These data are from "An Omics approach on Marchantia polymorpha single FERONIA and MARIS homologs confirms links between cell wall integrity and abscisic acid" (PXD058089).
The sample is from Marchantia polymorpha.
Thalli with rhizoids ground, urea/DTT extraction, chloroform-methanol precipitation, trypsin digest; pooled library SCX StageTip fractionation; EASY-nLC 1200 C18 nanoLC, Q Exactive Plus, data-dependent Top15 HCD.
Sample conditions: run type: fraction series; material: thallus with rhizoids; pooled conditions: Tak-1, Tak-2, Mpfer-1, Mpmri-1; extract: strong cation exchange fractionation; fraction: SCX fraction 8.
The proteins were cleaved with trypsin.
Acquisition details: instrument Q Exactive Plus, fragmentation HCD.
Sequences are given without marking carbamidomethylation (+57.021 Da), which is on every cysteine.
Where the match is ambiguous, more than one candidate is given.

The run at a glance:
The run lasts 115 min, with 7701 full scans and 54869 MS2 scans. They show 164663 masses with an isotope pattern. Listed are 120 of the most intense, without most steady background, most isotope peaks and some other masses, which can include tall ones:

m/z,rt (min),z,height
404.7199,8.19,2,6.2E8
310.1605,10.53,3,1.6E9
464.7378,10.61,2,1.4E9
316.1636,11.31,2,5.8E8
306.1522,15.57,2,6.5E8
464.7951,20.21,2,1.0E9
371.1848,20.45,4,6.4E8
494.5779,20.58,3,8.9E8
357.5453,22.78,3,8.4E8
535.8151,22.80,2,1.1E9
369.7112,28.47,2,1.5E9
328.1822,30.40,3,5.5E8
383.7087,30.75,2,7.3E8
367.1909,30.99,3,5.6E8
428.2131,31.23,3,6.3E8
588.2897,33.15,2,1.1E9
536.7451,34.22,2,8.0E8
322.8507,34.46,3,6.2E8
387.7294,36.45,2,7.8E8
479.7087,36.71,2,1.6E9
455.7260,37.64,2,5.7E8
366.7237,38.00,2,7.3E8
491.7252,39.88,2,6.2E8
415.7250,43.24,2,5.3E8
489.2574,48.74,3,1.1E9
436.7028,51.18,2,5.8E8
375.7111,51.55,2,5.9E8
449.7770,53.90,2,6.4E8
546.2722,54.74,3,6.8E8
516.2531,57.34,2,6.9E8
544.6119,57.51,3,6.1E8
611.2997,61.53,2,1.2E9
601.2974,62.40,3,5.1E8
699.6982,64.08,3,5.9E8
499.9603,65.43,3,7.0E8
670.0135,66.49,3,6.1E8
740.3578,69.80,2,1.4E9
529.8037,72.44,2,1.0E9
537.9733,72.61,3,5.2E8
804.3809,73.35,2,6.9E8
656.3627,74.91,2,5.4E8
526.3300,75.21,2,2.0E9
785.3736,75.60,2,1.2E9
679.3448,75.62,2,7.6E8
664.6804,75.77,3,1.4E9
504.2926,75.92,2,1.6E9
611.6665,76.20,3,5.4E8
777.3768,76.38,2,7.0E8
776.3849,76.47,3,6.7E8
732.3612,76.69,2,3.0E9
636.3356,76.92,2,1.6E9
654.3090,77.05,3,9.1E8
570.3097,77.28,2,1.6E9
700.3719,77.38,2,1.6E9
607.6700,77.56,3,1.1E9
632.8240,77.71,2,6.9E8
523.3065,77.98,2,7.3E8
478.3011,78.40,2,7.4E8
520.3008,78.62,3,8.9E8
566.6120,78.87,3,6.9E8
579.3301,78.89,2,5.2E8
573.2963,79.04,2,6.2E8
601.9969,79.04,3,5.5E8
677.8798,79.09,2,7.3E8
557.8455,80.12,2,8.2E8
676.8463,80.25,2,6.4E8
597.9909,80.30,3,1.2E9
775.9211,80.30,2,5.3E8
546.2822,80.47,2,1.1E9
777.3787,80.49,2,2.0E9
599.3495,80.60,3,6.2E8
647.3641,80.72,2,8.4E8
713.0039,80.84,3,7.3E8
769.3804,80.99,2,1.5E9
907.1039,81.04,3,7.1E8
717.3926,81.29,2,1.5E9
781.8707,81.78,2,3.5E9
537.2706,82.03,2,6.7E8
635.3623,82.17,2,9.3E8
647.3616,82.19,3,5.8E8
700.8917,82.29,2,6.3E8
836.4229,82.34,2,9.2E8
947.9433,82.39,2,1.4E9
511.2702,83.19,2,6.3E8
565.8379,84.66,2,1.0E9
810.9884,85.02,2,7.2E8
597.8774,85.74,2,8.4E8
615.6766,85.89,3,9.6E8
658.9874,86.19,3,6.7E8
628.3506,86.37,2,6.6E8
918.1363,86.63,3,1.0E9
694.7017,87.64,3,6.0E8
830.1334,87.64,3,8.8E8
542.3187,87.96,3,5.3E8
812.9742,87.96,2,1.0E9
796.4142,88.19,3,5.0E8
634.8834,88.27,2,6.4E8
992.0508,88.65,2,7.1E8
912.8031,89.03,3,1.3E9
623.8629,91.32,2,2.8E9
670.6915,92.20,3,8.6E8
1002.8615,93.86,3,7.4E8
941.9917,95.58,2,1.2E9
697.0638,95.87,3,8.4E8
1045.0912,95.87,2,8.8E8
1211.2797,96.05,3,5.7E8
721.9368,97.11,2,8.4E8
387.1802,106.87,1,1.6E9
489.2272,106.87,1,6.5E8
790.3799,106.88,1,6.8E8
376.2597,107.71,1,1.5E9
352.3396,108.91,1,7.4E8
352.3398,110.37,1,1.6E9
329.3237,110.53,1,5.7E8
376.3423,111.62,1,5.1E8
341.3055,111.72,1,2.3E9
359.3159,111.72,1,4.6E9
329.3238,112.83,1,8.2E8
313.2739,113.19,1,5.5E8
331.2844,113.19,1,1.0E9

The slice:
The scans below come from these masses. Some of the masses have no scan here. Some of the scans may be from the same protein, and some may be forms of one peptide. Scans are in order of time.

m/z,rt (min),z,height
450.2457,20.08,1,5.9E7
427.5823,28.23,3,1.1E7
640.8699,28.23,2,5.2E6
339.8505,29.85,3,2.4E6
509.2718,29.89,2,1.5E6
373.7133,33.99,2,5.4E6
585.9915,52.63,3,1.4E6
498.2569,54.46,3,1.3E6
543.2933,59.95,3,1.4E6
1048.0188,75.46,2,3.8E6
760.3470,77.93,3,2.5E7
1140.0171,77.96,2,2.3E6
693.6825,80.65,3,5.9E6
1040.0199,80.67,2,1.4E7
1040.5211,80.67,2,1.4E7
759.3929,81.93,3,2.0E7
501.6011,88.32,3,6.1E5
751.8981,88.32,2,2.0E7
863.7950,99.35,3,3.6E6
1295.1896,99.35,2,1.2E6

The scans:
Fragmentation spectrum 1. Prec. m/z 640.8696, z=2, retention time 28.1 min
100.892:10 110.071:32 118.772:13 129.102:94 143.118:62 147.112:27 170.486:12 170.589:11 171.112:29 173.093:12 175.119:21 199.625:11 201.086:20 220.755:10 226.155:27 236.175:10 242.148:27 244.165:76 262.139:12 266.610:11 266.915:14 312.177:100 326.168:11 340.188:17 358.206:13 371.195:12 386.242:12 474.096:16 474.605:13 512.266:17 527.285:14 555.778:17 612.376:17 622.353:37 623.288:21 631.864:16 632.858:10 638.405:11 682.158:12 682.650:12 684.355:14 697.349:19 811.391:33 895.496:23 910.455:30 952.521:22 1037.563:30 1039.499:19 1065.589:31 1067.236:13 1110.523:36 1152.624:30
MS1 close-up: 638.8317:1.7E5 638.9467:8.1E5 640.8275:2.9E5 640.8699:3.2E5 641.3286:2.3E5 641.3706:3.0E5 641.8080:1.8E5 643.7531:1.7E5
Putative peptide: KSLGPAQQINPK
P(correct): 99%
From: RRM domain-containing protein (AXG93_3340s1120, A0A176VUG4)
Annotation: y_1+ +K = 147.112, y_2+ +P = 244.165, y_3+ +N = 358.206, y_8+ = 895.496, y_9+ +G = 952.521, y_10+ +L = 1065.589, y_11+ +S = 1152.624, b_4+ = 386.242, b_10+ = 1037.563, y_1-H2O+ = 129.102, y_2-H2O+ = 226.155, precursor-H2O++ = 631.864

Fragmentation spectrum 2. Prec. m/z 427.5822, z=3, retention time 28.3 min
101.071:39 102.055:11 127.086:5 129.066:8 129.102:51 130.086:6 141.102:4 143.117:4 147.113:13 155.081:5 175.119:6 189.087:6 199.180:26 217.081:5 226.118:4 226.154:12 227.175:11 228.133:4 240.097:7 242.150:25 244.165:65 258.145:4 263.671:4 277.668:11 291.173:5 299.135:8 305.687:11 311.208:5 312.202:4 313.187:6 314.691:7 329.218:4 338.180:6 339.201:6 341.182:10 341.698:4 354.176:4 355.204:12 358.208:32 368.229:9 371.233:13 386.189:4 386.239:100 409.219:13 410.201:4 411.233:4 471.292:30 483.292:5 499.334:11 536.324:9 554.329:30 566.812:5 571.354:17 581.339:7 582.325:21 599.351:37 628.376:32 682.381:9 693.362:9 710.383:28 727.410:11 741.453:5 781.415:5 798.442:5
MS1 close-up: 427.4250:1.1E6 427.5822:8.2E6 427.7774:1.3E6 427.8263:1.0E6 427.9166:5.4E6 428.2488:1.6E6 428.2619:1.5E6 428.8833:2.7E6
Same neutral mass as scan 1, in a different charge state and at about the same time. The peaks in common include scan 1's b_4+, y_1+, y_2+ and y_3+.
Putative peptide: KSLGPAQQINPK
P(correct): 99%
From: RRM domain-containing protein (AXG93_3340s1120, A0A176VUG4)
Annotation: y_1+ +K = 147.113, y_2+ +P = 244.165, y_3+ +N = 358.208, y_4+ +I = 471.292, y_5+ +Q = 599.351, y_6+ +Q = 727.410, y_7+ +A = 798.442, b_3+ +KSL = 329.218, b_4+ +G = 386.239, b_5+ +P = 483.292, b_5++ = 242.150, b_6+ +A = 554.329, b_6++ = 277.668, b_7+ +Q = 682.381, b_7++ = 341.698, y_1-H2O+ = 129.102, y_1-NH3+ = 130.086, y_2-H2O+ = 226.154, y_3-NH3+ = 341.182, y_5-NH3+ = 582.325, y_6-NH3+ = 710.383, y_7-NH3+ = 781.415, b_3-H2O+ = 311.208, b_4-H2O+ = 368.229, b_6-H2O+ = 536.324, internal GP-CO = 127.086, internal GP = 155.081, internal GPA = 226.118, internal IN = 228.133, internal SLG = 258.145, internal LGPA = 339.201, internal GPAQ = 354.176, imm(Q) = 101.071

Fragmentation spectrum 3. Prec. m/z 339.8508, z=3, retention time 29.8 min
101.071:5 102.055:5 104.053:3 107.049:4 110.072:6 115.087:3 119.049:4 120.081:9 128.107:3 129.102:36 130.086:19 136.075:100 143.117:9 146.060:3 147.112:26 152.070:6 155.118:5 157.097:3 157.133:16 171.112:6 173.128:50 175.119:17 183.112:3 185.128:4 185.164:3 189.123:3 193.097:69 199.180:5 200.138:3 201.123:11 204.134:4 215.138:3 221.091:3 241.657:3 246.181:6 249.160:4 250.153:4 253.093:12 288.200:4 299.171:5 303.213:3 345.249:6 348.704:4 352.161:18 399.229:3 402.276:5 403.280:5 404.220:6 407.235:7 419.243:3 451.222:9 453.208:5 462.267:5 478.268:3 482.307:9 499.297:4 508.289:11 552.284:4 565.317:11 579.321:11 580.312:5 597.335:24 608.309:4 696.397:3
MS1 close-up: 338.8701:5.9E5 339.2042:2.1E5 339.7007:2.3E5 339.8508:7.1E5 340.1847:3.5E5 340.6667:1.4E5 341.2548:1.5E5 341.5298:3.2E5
Putative peptide: GYTVDHVVK
P(correct): 99%
From: Serine/threonine-protein phosphatase (AXG93_399s1200, A0A176WJY1)
Annotation: y_1+ +K = 147.112, y_2+ +V = 246.181, y_3+ +V = 345.249, y_3++ = 173.128, y_4+ +H = 482.307, y_4++ = 241.657, y_5+ +D = 597.335, y_5++ = 299.171, y_6+ +V = 696.397, y_6++ = 348.704, y_7++ +T = 399.229, b_2+ +GY = 221.091, y_1-H2O+ = 129.102, y_1-NH3+ = 130.086, y_5-H2O+ = 579.321, y_5-NH3+ = 580.312, a_2+ = 193.097, internal TV-H2O = 183.112, internal TV = 201.123, internal DH = 253.093, internal VDH = 352.161, internal TVDH = 453.208, imm(H) = 110.072, imm(Y) = 136.075

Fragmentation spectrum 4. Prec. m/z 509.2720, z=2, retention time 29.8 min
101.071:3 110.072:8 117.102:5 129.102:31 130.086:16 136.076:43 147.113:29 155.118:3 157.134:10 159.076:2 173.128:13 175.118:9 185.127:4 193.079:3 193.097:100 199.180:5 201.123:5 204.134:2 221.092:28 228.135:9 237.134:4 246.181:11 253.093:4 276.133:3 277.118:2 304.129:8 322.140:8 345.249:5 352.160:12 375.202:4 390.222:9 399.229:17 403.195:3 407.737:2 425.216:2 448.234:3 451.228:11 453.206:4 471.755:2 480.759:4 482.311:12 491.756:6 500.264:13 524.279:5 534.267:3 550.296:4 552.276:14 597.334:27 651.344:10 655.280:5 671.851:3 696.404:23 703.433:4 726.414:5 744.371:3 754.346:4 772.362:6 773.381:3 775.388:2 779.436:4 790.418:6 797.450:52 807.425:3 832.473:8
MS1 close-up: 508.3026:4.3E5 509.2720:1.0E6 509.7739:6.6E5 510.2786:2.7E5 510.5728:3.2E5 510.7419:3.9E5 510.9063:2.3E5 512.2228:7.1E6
The same neutral mass as scan 3, at another charge and at about the same time. Recurring here: scan 3's b_2+, y_1+, y_2+, y_3+, y_4+, y_5+, y_6+ and y_7++.
Putative peptide: GYTVDHVVK
P(correct): 99%
From: Serine/threonine-protein phosphatase (AXG93_399s1200, A0A176WJY1)
Annotation: y_1+ +K = 147.113, y_2+ +V = 246.181, y_3+ +V = 345.249, y_4+ +H = 482.311, y_5+ +D = 597.334, y_6+ +V = 696.404, y_7+ +T = 797.450, y_7++ = 399.229, y_8++ +Y = 480.759, b_2+ +GY = 221.092, b_3+ +T = 322.140, b_7+ = 772.362, y_1-H2O+ = 129.102, y_1-NH3+ = 130.086, y_7-H2O+ = 779.436, y_7-H2O++ = 390.222, y_8-H2O++ = 471.755, b_3-H2O+ = 304.129, b_4-H2O+ = 403.195, b_6-H2O+ = 655.280, b_7-H2O+ = 754.346, a_2+ = 193.097, a_7+ = 744.371, precursor-H2O++ = 500.264, internal TV-CO = 173.128, internal TV = 201.123, internal HV = 237.134, internal DH = 253.093, internal VDH = 352.160, internal VDHV = 451.228, internal TVDH = 453.206, imm(H) = 110.072, imm(Y) = 136.076

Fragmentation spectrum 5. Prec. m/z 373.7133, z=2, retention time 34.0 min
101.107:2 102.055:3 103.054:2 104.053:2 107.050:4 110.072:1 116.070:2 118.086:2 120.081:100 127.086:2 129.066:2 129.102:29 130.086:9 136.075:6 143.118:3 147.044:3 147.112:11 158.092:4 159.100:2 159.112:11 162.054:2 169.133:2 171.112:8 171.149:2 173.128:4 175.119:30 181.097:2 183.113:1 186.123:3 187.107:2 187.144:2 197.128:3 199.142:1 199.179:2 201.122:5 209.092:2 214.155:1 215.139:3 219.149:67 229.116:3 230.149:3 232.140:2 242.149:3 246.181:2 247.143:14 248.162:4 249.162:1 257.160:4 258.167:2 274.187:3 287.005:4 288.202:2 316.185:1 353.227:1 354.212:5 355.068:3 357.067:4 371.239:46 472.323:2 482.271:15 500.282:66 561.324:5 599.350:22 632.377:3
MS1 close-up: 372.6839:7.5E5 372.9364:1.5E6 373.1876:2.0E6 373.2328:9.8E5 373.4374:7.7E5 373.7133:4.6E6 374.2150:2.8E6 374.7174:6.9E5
Putative peptide: no peptide assigned

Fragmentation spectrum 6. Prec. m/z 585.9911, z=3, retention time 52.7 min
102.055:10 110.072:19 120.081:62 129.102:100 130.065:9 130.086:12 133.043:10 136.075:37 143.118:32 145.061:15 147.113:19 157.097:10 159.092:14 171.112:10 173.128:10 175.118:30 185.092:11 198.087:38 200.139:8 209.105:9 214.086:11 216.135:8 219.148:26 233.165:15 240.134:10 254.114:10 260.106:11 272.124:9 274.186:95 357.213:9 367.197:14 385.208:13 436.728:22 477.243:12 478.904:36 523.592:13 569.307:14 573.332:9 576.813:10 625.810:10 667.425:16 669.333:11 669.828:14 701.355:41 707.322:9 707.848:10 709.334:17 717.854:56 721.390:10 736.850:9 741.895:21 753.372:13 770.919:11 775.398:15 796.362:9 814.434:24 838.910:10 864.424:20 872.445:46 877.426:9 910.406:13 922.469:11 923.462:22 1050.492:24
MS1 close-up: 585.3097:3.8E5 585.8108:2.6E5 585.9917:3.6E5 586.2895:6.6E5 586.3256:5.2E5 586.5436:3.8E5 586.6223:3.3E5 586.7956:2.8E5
Putative peptide: KSVLQAEKPSDLADVR
P(correct): 99%
From: Protein transport protein SEC23 (AXG93_3719s1380, A0A176VM71)
Annotation: y_1+ +R = 175.118, y_2+ +V = 274.186, y_5+ +LAD = 573.332, y_7+ +SD = 775.398, y_8+ +P = 872.445, y_8++ = 436.728, y_13++ = 721.390, y_14++ +V = 770.919, y_15++ +S = 814.434, b_2+ +KS = 216.135, b_14++ = 741.895, imm(E) = 102.055

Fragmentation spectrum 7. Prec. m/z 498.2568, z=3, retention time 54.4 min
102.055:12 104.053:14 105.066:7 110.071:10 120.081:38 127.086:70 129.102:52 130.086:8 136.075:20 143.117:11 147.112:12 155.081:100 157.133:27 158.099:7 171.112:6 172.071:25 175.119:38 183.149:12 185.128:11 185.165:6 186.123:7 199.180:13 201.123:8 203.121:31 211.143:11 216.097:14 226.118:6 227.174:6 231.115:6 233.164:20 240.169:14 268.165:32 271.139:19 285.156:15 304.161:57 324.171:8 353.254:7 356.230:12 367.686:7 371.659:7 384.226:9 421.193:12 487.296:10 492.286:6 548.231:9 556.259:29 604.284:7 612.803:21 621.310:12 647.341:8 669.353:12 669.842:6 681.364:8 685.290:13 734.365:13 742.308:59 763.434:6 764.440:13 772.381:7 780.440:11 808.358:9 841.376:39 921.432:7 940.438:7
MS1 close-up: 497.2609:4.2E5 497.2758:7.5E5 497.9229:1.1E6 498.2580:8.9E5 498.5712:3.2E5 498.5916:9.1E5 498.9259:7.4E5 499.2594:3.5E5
Putative peptide: GPLLGNVVGHEDER as its M+1 isotope
P(correct): 99%
From: Protein transport protein SEC23 (AXG93_3719s1380, A0A176VM71)
Annotation: y_1+ +R = 175.119, y_2+ +E = 304.161, y_4+ +ED = 548.231, y_5+ +H = 685.290, y_6+ +G = 742.308, y_6++ = 371.659, y_7+ +V = 841.376, y_7++ = 421.193, y_8+ +V = 940.438, y_10++ +GN = 556.259, y_11++ +L = 612.803, b_2+ +GP = 155.081, b_3+ +L = 268.165, y_11-NH3++ = 604.284, a_2+ = 127.086, a_3+ = 240.169, internal LG-CO = 143.117, internal LG = 171.112, internal GN = 172.071, internal PL-CO = 183.149, internal LL-CO = 199.180, internal PL = 211.143, internal LL = 227.174, internal GNV = 271.139, internal LGN = 285.156, internal LGNV = 384.226, imm(E) = 102.055, imm(H) = 110.071

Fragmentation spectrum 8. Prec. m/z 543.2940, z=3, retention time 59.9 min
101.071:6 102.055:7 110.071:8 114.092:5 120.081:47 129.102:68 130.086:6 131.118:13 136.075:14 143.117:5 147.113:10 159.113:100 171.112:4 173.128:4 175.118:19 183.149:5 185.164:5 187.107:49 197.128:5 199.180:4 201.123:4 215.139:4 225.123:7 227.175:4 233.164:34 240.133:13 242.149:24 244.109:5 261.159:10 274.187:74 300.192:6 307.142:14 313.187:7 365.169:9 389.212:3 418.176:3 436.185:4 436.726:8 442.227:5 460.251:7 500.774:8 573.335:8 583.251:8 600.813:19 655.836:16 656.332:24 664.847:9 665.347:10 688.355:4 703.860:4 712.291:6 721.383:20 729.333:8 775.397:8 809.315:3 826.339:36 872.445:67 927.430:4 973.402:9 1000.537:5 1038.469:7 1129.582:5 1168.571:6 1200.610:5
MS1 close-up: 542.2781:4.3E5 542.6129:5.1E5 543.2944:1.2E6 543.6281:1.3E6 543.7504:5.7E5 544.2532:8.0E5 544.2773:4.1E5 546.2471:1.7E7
Relative to scan 6, this peptide measures about 128.09 Da lighter. Recurring here: scan 6's y_1+, y_2+, y_5+, y_7+, y_8+, y_8++ and y_13++.
Putative peptide: SVLQAEKPSDLADVR
P(correct): 99%
From: Protein transport protein SEC23 (AXG93_3719s1380, A0A176VM71)
Annotation: y_1+ +R = 175.118, y_2+ +V = 274.187, y_3+ +D = 389.212, y_4+ +A = 460.251, y_5+ +L = 573.335, y_6+ +D = 688.355, y_7+ +S = 775.397, y_8+ +P = 872.445, y_8++ = 436.726, y_9+ +K = 1000.537, y_9++ = 500.774, y_10+ +E = 1129.582, y_11+ +A = 1200.610, y_11++ = 600.813, y_12++ +Q = 664.847, y_13++ +L = 721.383, b_2+ +SV = 187.107, b_3+ +L = 300.192, y_12-H2O++ = 655.836, y_12-NH3++ = 656.332, a_2+ = 159.113, internal LQ = 242.149, internal LQA = 313.187, internal LQAE = 442.227, imm(Q) = 101.071, imm(E) = 102.055, y_12++ iso1 = 665.347
Likely interfering peptide: LFNEFECK, 2+, precursor 543.75. Ions: y_1+ = 147.113, b_2+ = 261.159, y_2+ = 307.142, y_3+ = 436.185, y_4+ = 583.251, y_5+ = 712.291, y_6+ = 826.339, y_7+ = 973.402

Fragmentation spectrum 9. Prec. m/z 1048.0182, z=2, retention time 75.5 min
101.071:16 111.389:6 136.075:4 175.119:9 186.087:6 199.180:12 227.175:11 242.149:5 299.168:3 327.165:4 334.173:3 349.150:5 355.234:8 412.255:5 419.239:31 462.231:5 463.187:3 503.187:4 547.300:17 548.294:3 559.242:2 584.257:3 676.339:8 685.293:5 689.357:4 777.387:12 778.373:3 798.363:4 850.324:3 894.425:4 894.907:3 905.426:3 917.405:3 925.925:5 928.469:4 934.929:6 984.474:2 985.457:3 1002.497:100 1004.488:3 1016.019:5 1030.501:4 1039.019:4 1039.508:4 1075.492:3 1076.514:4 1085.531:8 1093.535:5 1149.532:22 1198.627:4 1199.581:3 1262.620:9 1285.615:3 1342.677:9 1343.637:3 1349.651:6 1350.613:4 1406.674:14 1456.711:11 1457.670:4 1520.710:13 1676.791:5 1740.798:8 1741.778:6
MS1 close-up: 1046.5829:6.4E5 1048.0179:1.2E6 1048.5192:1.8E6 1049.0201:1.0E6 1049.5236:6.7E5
Putative peptide: ILQGYNGSLM(ox)PQTEQPFR
P(correct): 99%
From: RRM domain-containing protein (AXG93_3340s1120, A0A176VUG4)
Annotation: y_1+ +R = 175.119, y_3+ +PF = 419.239, y_4+ +Q = 547.300, y_5+ +E = 676.339, y_6+ +T = 777.387, y_8+ +PQ = 1002.497, y_9+ +M(ox) = 1149.532, y_10+ +L = 1262.620, y_11+ +S = 1349.651, y_12+ +G = 1406.674, y_13+ +N = 1520.710, y_15+ +GY = 1740.798, y_16++ +Q = 934.929, b_2+ +IL = 227.175, b_3+ +Q = 355.234, b_4+ +G = 412.255, b_6+ +YN = 689.357, b_10+ = 1093.535, b_15+ = 1676.791, y_9-CH4SO+ = 1085.531, y_10-CH4SO+ = 1198.627, y_12-CH4SO+ = 1342.677, y_13-CH4SO+ = 1456.711, y_16-H2O++ = 925.925, b_10-NH3+ = 1076.514, a_2+ = 199.180, precursor-CH4SO++ = 1016.019, precursor-H2O++ = 1039.019, precursor-NH3++ = 1039.508, internal QG = 186.087, internal LQ = 242.149, internal PQT = 327.165, internal QGY = 349.150, internal LQGY = 462.231, imm(Q) = 101.071, imm(Y) = 136.075

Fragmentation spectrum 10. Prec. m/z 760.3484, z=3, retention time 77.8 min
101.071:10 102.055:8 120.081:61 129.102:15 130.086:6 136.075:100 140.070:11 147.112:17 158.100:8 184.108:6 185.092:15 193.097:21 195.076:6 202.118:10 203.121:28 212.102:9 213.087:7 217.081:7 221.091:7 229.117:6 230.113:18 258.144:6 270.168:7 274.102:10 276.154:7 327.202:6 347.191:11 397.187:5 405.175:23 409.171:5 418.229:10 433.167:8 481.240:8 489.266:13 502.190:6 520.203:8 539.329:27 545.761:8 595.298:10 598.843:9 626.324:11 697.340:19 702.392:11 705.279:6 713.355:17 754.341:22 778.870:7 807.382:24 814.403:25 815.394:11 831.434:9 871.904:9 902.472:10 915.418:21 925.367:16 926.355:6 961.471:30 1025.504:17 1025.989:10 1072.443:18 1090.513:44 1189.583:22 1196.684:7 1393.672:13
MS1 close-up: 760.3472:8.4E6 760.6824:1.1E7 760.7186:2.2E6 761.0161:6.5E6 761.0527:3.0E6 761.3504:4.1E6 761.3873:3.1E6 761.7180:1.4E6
Putative peptide: QTGYSEGYGFVEFTSHAAAEK
P(correct): 99%
From: RRM domain-containing protein (AXG93_3340s1120, A0A176VUG4)
Annotation: y_1+ +K = 147.112, y_2+ +E = 276.154, y_3+ +A = 347.191, y_4+ +A = 418.229, y_5+ +A = 489.266, y_6+ +H = 626.324, y_7+ +S = 713.355, y_8+ +T = 814.403, y_9+ +F = 961.471, y_9++ = 481.240, y_10+ +E = 1090.513, y_10++ = 545.761, y_11+ +V = 1189.583, y_11++ = 595.298, y_13+ +GF = 1393.672, y_13++ = 697.340, y_14++ +Y = 778.870, y_15++ +G = 807.382, y_16++ +E = 871.904, y_17++ +S = 915.418, b_2+ +QT = 230.113, y_1-H2O+ = 129.102, y_1-NH3+ = 130.086, y_2-H2O+ = 258.144, b_2-H2O+ = 212.102, b_2-NH3+ = 213.087, b_4-NH3+ = 433.167, b_5-NH3+ = 520.203, b_7-H2O+ = 705.279, b_9-H2O+ = 925.367, b_9-NH3+ = 926.355, b_10-H2O+ = 1072.443, a_1+ = 101.071, a_2+ = 202.118, precursor-H2O+++ = 754.341, internal GY-CO = 193.097, internal SE = 217.081, internal GY = 221.091, internal VE = 229.117, internal SEG = 274.102, internal TGYS = 409.171, imm(E) = 102.055, imm(F) = 120.081, imm(Y) = 136.075
Likely interfering peptide: MVPTKPM(ox)TVETFAEYPPLGR, 3+, precursor 760.72. Ions: y_5+ = 539.329, y_6+ = 702.392, y_7+ = 831.434, y_8+ = 902.472

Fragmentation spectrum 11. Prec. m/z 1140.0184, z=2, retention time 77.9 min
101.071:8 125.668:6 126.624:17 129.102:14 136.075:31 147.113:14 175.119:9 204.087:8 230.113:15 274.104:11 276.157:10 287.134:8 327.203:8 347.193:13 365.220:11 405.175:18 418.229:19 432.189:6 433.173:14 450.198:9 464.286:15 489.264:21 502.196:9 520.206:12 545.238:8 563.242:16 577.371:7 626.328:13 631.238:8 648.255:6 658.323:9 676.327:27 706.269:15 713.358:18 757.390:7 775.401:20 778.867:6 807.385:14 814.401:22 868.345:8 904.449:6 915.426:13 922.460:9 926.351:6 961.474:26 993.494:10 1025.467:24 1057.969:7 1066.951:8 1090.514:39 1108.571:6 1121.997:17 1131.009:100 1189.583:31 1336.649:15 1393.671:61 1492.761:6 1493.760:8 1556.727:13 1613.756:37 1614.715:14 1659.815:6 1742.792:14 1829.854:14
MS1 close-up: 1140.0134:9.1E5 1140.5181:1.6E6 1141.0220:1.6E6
Same neutral mass as scan 10, in a different charge state and at about the same time. Recurring here: scan 10's y_8+, y_9+, y_10+, y_11+, y_13+, y_14++, y_15++ and y_17++.
Putative peptide: QTGYSEGYGFVEFTSHAAAEK
P(correct): 99%
From: RRM domain-containing protein (AXG93_3340s1120, A0A176VUG4)
Annotation: y_1+ +K = 147.113, y_2+ +E = 276.157, y_3+ +A = 347.193, y_4+ +A = 418.229, y_5+ +A = 489.264, y_6+ +H = 626.328, y_7+ +S = 713.358, y_8+ +T = 814.401, y_9+ +F = 961.474, y_10+ +E = 1090.514, y_11+ +V = 1189.583, y_12+ +F = 1336.649, y_13+ +G = 1393.671, y_14+ +Y = 1556.727, y_14++ = 778.867, y_15+ +G = 1613.756, y_15++ = 807.385, y_16+ +E = 1742.792, y_17+ +S = 1829.854, y_17++ = 915.426, y_19++ +GY = 1025.467, b_2+ +QT = 230.113, b_3+ +G = 287.134, b_4+ +Y = 450.198, b_20++ = 1066.951, y_1-H2O+ = 129.102, b_4-H2O+ = 432.189, b_4-NH3+ = 433.173, b_5-NH3+ = 520.206, b_6-H2O+ = 648.255, b_7-NH3+ = 706.269, b_8-H2O+ = 868.345, b_9-NH3+ = 926.351, b_20-H2O++ = 1057.969, a_1+ = 101.071, precursor-H2O++ = 1131.009, internal SEG = 274.104, imm(Y) = 136.075

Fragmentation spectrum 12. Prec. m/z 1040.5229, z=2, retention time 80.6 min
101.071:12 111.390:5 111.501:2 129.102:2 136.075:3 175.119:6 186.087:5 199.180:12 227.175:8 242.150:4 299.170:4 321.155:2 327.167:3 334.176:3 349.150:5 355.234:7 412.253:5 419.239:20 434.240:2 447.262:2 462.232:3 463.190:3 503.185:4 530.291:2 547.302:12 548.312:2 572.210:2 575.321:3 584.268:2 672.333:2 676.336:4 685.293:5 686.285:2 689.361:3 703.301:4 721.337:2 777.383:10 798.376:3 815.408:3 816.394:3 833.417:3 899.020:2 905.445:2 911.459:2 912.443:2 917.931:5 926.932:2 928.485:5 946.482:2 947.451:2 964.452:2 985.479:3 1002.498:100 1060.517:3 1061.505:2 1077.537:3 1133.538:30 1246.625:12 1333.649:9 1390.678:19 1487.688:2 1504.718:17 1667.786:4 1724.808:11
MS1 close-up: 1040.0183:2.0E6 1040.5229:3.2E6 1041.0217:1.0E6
Putative peptide: ILQGYNGSLMPQTEQPFR as its M+1 isotope
P(correct): 99%
From: RRM domain-containing protein (AXG93_3340s1120, A0A176VUG4)
Annotation: y_1+ +R = 175.119, y_3+ +PF = 419.239, y_4+ +Q = 547.302, y_5+ +E = 676.336, y_6+ +T = 777.383, y_7+ +Q = 905.445, y_8+ +P = 1002.498, y_9+ +M = 1133.538, y_10+ +L = 1246.625, y_11+ +S = 1333.649, y_12+ +G = 1390.678, y_13+ +N = 1504.718, y_14+ +Y = 1667.786, y_15+ +G = 1724.808, y_16++ +Q = 926.932, b_2+ +IL = 227.175, b_3+ +Q = 355.234, b_4+ +G = 412.253, b_5+ +Y = 575.321, b_6+ +N = 689.361, b_8+ +GS = 833.417, b_10+ +LM = 1077.537, y_8-NH3+ = 985.479, y_13-NH3+ = 1487.688, y_16-H2O++ = 917.931, b_6-NH3+ = 672.333, b_8-H2O+ = 815.408, b_8-NH3+ = 816.394, b_9-H2O+ = 928.485, b_10-NH3+ = 1060.517, a_2+ = 199.180, internal QG = 186.087, internal LQ = 242.150, internal LQG = 299.170, internal PQT = 327.167, internal QGY = 349.150, internal LQGY = 462.232, internal QGYN = 463.190, internal PQTEQ = 584.268, imm(Q) = 101.071, imm(Y) = 136.075

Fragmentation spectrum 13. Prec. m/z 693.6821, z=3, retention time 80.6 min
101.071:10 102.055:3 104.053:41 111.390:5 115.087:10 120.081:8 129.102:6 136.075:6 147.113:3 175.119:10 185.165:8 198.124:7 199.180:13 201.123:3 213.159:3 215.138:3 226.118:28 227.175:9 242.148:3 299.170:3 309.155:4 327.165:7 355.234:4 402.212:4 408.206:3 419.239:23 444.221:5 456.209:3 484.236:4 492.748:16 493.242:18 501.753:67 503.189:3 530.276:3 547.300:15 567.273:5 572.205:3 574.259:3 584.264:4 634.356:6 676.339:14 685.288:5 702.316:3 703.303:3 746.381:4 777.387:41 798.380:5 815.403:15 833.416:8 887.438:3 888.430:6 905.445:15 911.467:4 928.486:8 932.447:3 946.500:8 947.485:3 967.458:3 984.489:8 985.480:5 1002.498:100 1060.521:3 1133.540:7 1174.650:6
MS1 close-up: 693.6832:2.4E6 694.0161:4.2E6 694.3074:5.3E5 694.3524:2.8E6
Compared with scan 9, the neutral mass is about 16.00 Da lighter. Shared peaks include scan 9's b_2+, b_3+, y_1+, y_3+, y_4+, y_5+, y_6+ and y_8+. Moved by the same mass: that scan's y_9+ to 1133.540.
Putative peptide: ILQGYNGSLMPQTEQPFR
P(correct): 99%
From: RRM domain-containing protein (AXG93_3340s1120, A0A176VUG4)
Annotation: y_1+ +R = 175.119, y_3+ +PF = 419.239, y_4+ +Q = 547.300, y_5+ +E = 676.339, y_6+ +T = 777.387, y_7+ +Q = 905.445, y_8+ +P = 1002.498, y_8++ = 501.753, y_9+ +M = 1133.540, y_9++ = 567.273, b_2+ +IL = 227.175, b_3+ +Q = 355.234, b_7+ = 746.381, b_8+ +S = 833.416, b_9+ +L = 946.500, y_3-NH3+ = 402.212, y_4-NH3+ = 530.276, y_7-H2O+ = 887.438, y_7-H2O++ = 444.221, y_8-H2O+ = 984.489, y_8-NH3+ = 985.480, y_8-H2O++ = 492.748, y_8-NH3++ = 493.242, b_8-H2O+ = 815.403, b_9-H2O+ = 928.486, b_10-NH3+ = 1060.521, a_2+ = 199.180, internal PQ-CO = 198.124, internal SL = 201.123, internal PQ = 226.118, internal LQ = 242.148, internal LQG = 299.170, internal PQT-H2O = 309.155, internal PQT = 327.165, internal PQTE = 456.209, internal PQTEQ = 584.264, imm(Q) = 101.071, imm(E) = 102.055, imm(M) = 104.053, imm(F) = 120.081, imm(Y) = 136.075

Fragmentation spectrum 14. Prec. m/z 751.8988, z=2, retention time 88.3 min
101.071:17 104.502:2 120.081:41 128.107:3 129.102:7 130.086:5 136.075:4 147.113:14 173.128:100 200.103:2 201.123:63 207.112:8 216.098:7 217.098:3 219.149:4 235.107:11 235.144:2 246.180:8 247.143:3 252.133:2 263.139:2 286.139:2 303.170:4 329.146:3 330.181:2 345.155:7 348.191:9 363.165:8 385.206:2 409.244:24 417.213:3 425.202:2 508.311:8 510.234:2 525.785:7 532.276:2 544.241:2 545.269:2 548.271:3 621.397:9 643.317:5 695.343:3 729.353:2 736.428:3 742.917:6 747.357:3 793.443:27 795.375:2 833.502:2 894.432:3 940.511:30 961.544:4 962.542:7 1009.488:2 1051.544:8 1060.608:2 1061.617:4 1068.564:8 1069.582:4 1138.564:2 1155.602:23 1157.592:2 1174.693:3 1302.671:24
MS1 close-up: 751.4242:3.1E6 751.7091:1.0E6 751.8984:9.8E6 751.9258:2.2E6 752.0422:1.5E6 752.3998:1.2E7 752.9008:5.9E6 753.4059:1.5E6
Putative peptide: TVFSQFGDLVYVK
P(correct): 99%
From: RRM domain-containing protein (AXG93_3340s1120, A0A176VUG4)
Annotation: y_1+ +K = 147.113, y_2+ +V = 246.180, y_3+ +Y = 409.244, y_4+ +V = 508.311, y_5+ +L = 621.397, y_6+ +D = 736.428, y_7+ +G = 793.443, y_8+ +F = 940.511, y_9+ +Q = 1068.564, y_10+ +S = 1155.602, y_11+ +F = 1302.671, b_2+ +TV = 201.123, b_3+ +F = 348.191, y_1-H2O+ = 129.102, y_1-NH3+ = 130.086, y_9-NH3+ = 1051.544, y_9-H2O++ = 525.785, b_3-H2O+ = 330.181, b_4-H2O+ = 417.213, b_5-H2O+ = 545.269, a_2+ = 173.128, internal FS-CO = 207.112, internal SQ = 216.098, internal FS-H2O = 217.098, internal VF-CO = 219.149, internal FS = 235.107, internal VY-CO = 235.144, internal VF = 247.143, internal VY = 263.139, internal GDL = 286.139, internal FSQ-H2O = 345.155, internal FSQ = 363.165, internal GDLV = 385.206, internal FSQF = 510.234, imm(Q) = 101.071, imm(F) = 120.081, imm(Y) = 136.075

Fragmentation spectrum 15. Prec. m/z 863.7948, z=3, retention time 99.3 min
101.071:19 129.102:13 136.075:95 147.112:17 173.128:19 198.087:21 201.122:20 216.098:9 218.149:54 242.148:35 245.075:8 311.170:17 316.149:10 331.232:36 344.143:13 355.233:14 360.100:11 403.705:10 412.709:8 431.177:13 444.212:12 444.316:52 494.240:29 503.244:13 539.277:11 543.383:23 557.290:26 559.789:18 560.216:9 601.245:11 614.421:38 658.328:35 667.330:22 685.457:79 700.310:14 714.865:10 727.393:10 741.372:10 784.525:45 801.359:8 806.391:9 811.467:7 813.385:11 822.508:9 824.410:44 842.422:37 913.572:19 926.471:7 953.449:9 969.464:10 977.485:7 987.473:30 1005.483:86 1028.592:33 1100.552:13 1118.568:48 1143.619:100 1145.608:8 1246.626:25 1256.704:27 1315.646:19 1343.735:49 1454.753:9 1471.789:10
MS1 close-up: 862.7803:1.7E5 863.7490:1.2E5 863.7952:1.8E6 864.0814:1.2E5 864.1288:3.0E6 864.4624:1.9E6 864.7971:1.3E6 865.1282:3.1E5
Putative peptide: LPTTGSPSTYLQSLDDEVAAVLIAK
P(correct): 95%
From: Protein transport protein SEC23 (AXG93_3719s1380, A0A176VM71)
Annotation: y_1+ +K = 147.112, y_2+ +A = 218.149, y_3+ +I = 331.232, y_4+ +L = 444.316, y_5+ +V = 543.383, y_6+ +A = 614.421, y_7+ +A = 685.457, y_8+ +V = 784.525, y_9+ +E = 913.572, y_10+ +D = 1028.592, y_11+ +D = 1143.619, y_12+ +L = 1256.704, y_13+ +S = 1343.735, y_14+ +Q = 1471.789, b_6+ = 557.290, b_8+ +PS = 741.372, b_9+ +T = 842.422, b_10+ +Y = 1005.483, b_11+ +L = 1118.568, b_12+ +Q = 1246.626, y_1-H2O+ = 129.102, y_2-NH3+ = 201.122, y_14-NH3+ = 1454.753, y_14-H2O++ = 727.393, b_6-H2O+ = 539.277, b_9-H2O+ = 824.410, b_10-H2O+ = 987.473, b_11-H2O+ = 1100.552, b_13-H2O+ = 1315.646, a_10+ = 977.485, internal QS-H2O = 198.087, internal QS = 216.098, internal LQ = 242.148, internal DE = 245.075, internal SLD = 316.149, internal LDD = 344.143, internal AAVL = 355.233, internal DDE = 360.100, internal SLDD = 431.177, imm(Q) = 101.071, imm(Y) = 136.075

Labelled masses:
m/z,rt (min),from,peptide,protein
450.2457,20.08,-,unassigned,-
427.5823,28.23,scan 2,KSLGPAQQINPK,RRM domain-containing protein (A0A176VUG4)
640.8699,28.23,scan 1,KSLGPAQQINPK,RRM domain-containing protein (A0A176VUG4)
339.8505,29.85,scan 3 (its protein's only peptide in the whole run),GYTVDHVVK,Serine/threonine-protein phosphatase (A0A176WJY1) (rests on one peptide)
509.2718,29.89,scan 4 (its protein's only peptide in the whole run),GYTVDHVVK,Serine/threonine-protein phosphatase (A0A176WJY1) (rests on one peptide)
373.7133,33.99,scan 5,unassigned,-
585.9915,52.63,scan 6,KSVLQAEKPSDLADVR,Protein transport protein SEC23 (A0A176VM71)
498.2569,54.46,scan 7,GPLLGNVVGHEDER as its M+1 isotope,Protein transport protein SEC23 (A0A176VM71)
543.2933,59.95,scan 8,SVLQAEKPSDLADVR,Protein transport protein SEC23 (A0A176VM71)
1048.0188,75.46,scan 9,ILQGYNGSLM(ox)PQTEQPFR,RRM domain-containing protein (A0A176VUG4)
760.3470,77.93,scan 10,QTGYSEGYGFVEFTSHAAAEK,RRM domain-containing protein (A0A176VUG4)
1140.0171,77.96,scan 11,QTGYSEGYGFVEFTSHAAAEK,RRM domain-containing protein (A0A176VUG4)
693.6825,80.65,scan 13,ILQGYNGSLMPQTEQPFR,RRM domain-containing protein (A0A176VUG4)
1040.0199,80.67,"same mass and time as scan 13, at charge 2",ILQGYNGSLMPQTEQPFR,RRM domain-containing protein (A0A176VUG4)
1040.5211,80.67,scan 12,ILQGYNGSLMPQTEQPFR as its M+1 isotope,RRM domain-containing protein (A0A176VUG4)
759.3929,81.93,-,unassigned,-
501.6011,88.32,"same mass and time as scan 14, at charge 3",TVFSQFGDLVYVK,RRM domain-containing protein (A0A176VUG4)
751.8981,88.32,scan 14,TVFSQFGDLVYVK,RRM domain-containing protein (A0A176VUG4)
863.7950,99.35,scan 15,LPTTGSPSTYLQSLDDEVAAVLIAK,Protein transport protein SEC23 (A0A176VM71)
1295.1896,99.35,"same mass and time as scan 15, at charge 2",LPTTGSPSTYLQSLDDEVAAVLIAK,Protein transport protein SEC23 (A0A176VM71)

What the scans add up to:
- Scans 1, 2, 9, 10, 11, 12, 13 and 14: 4 peptides of RRM domain-containing protein (AXG93_3340s1120, A0A176VUG4). These scans cover residues 86-124, 224-235 and 285-297 of its 484 residues.
- Scans 6, 7, 8 and 15: 4 peptides of Protein transport protein SEC23 (AXG93_3719s1380, A0A176VM71). These scans cover residues 693-733 and 776-789 of its 957 residues.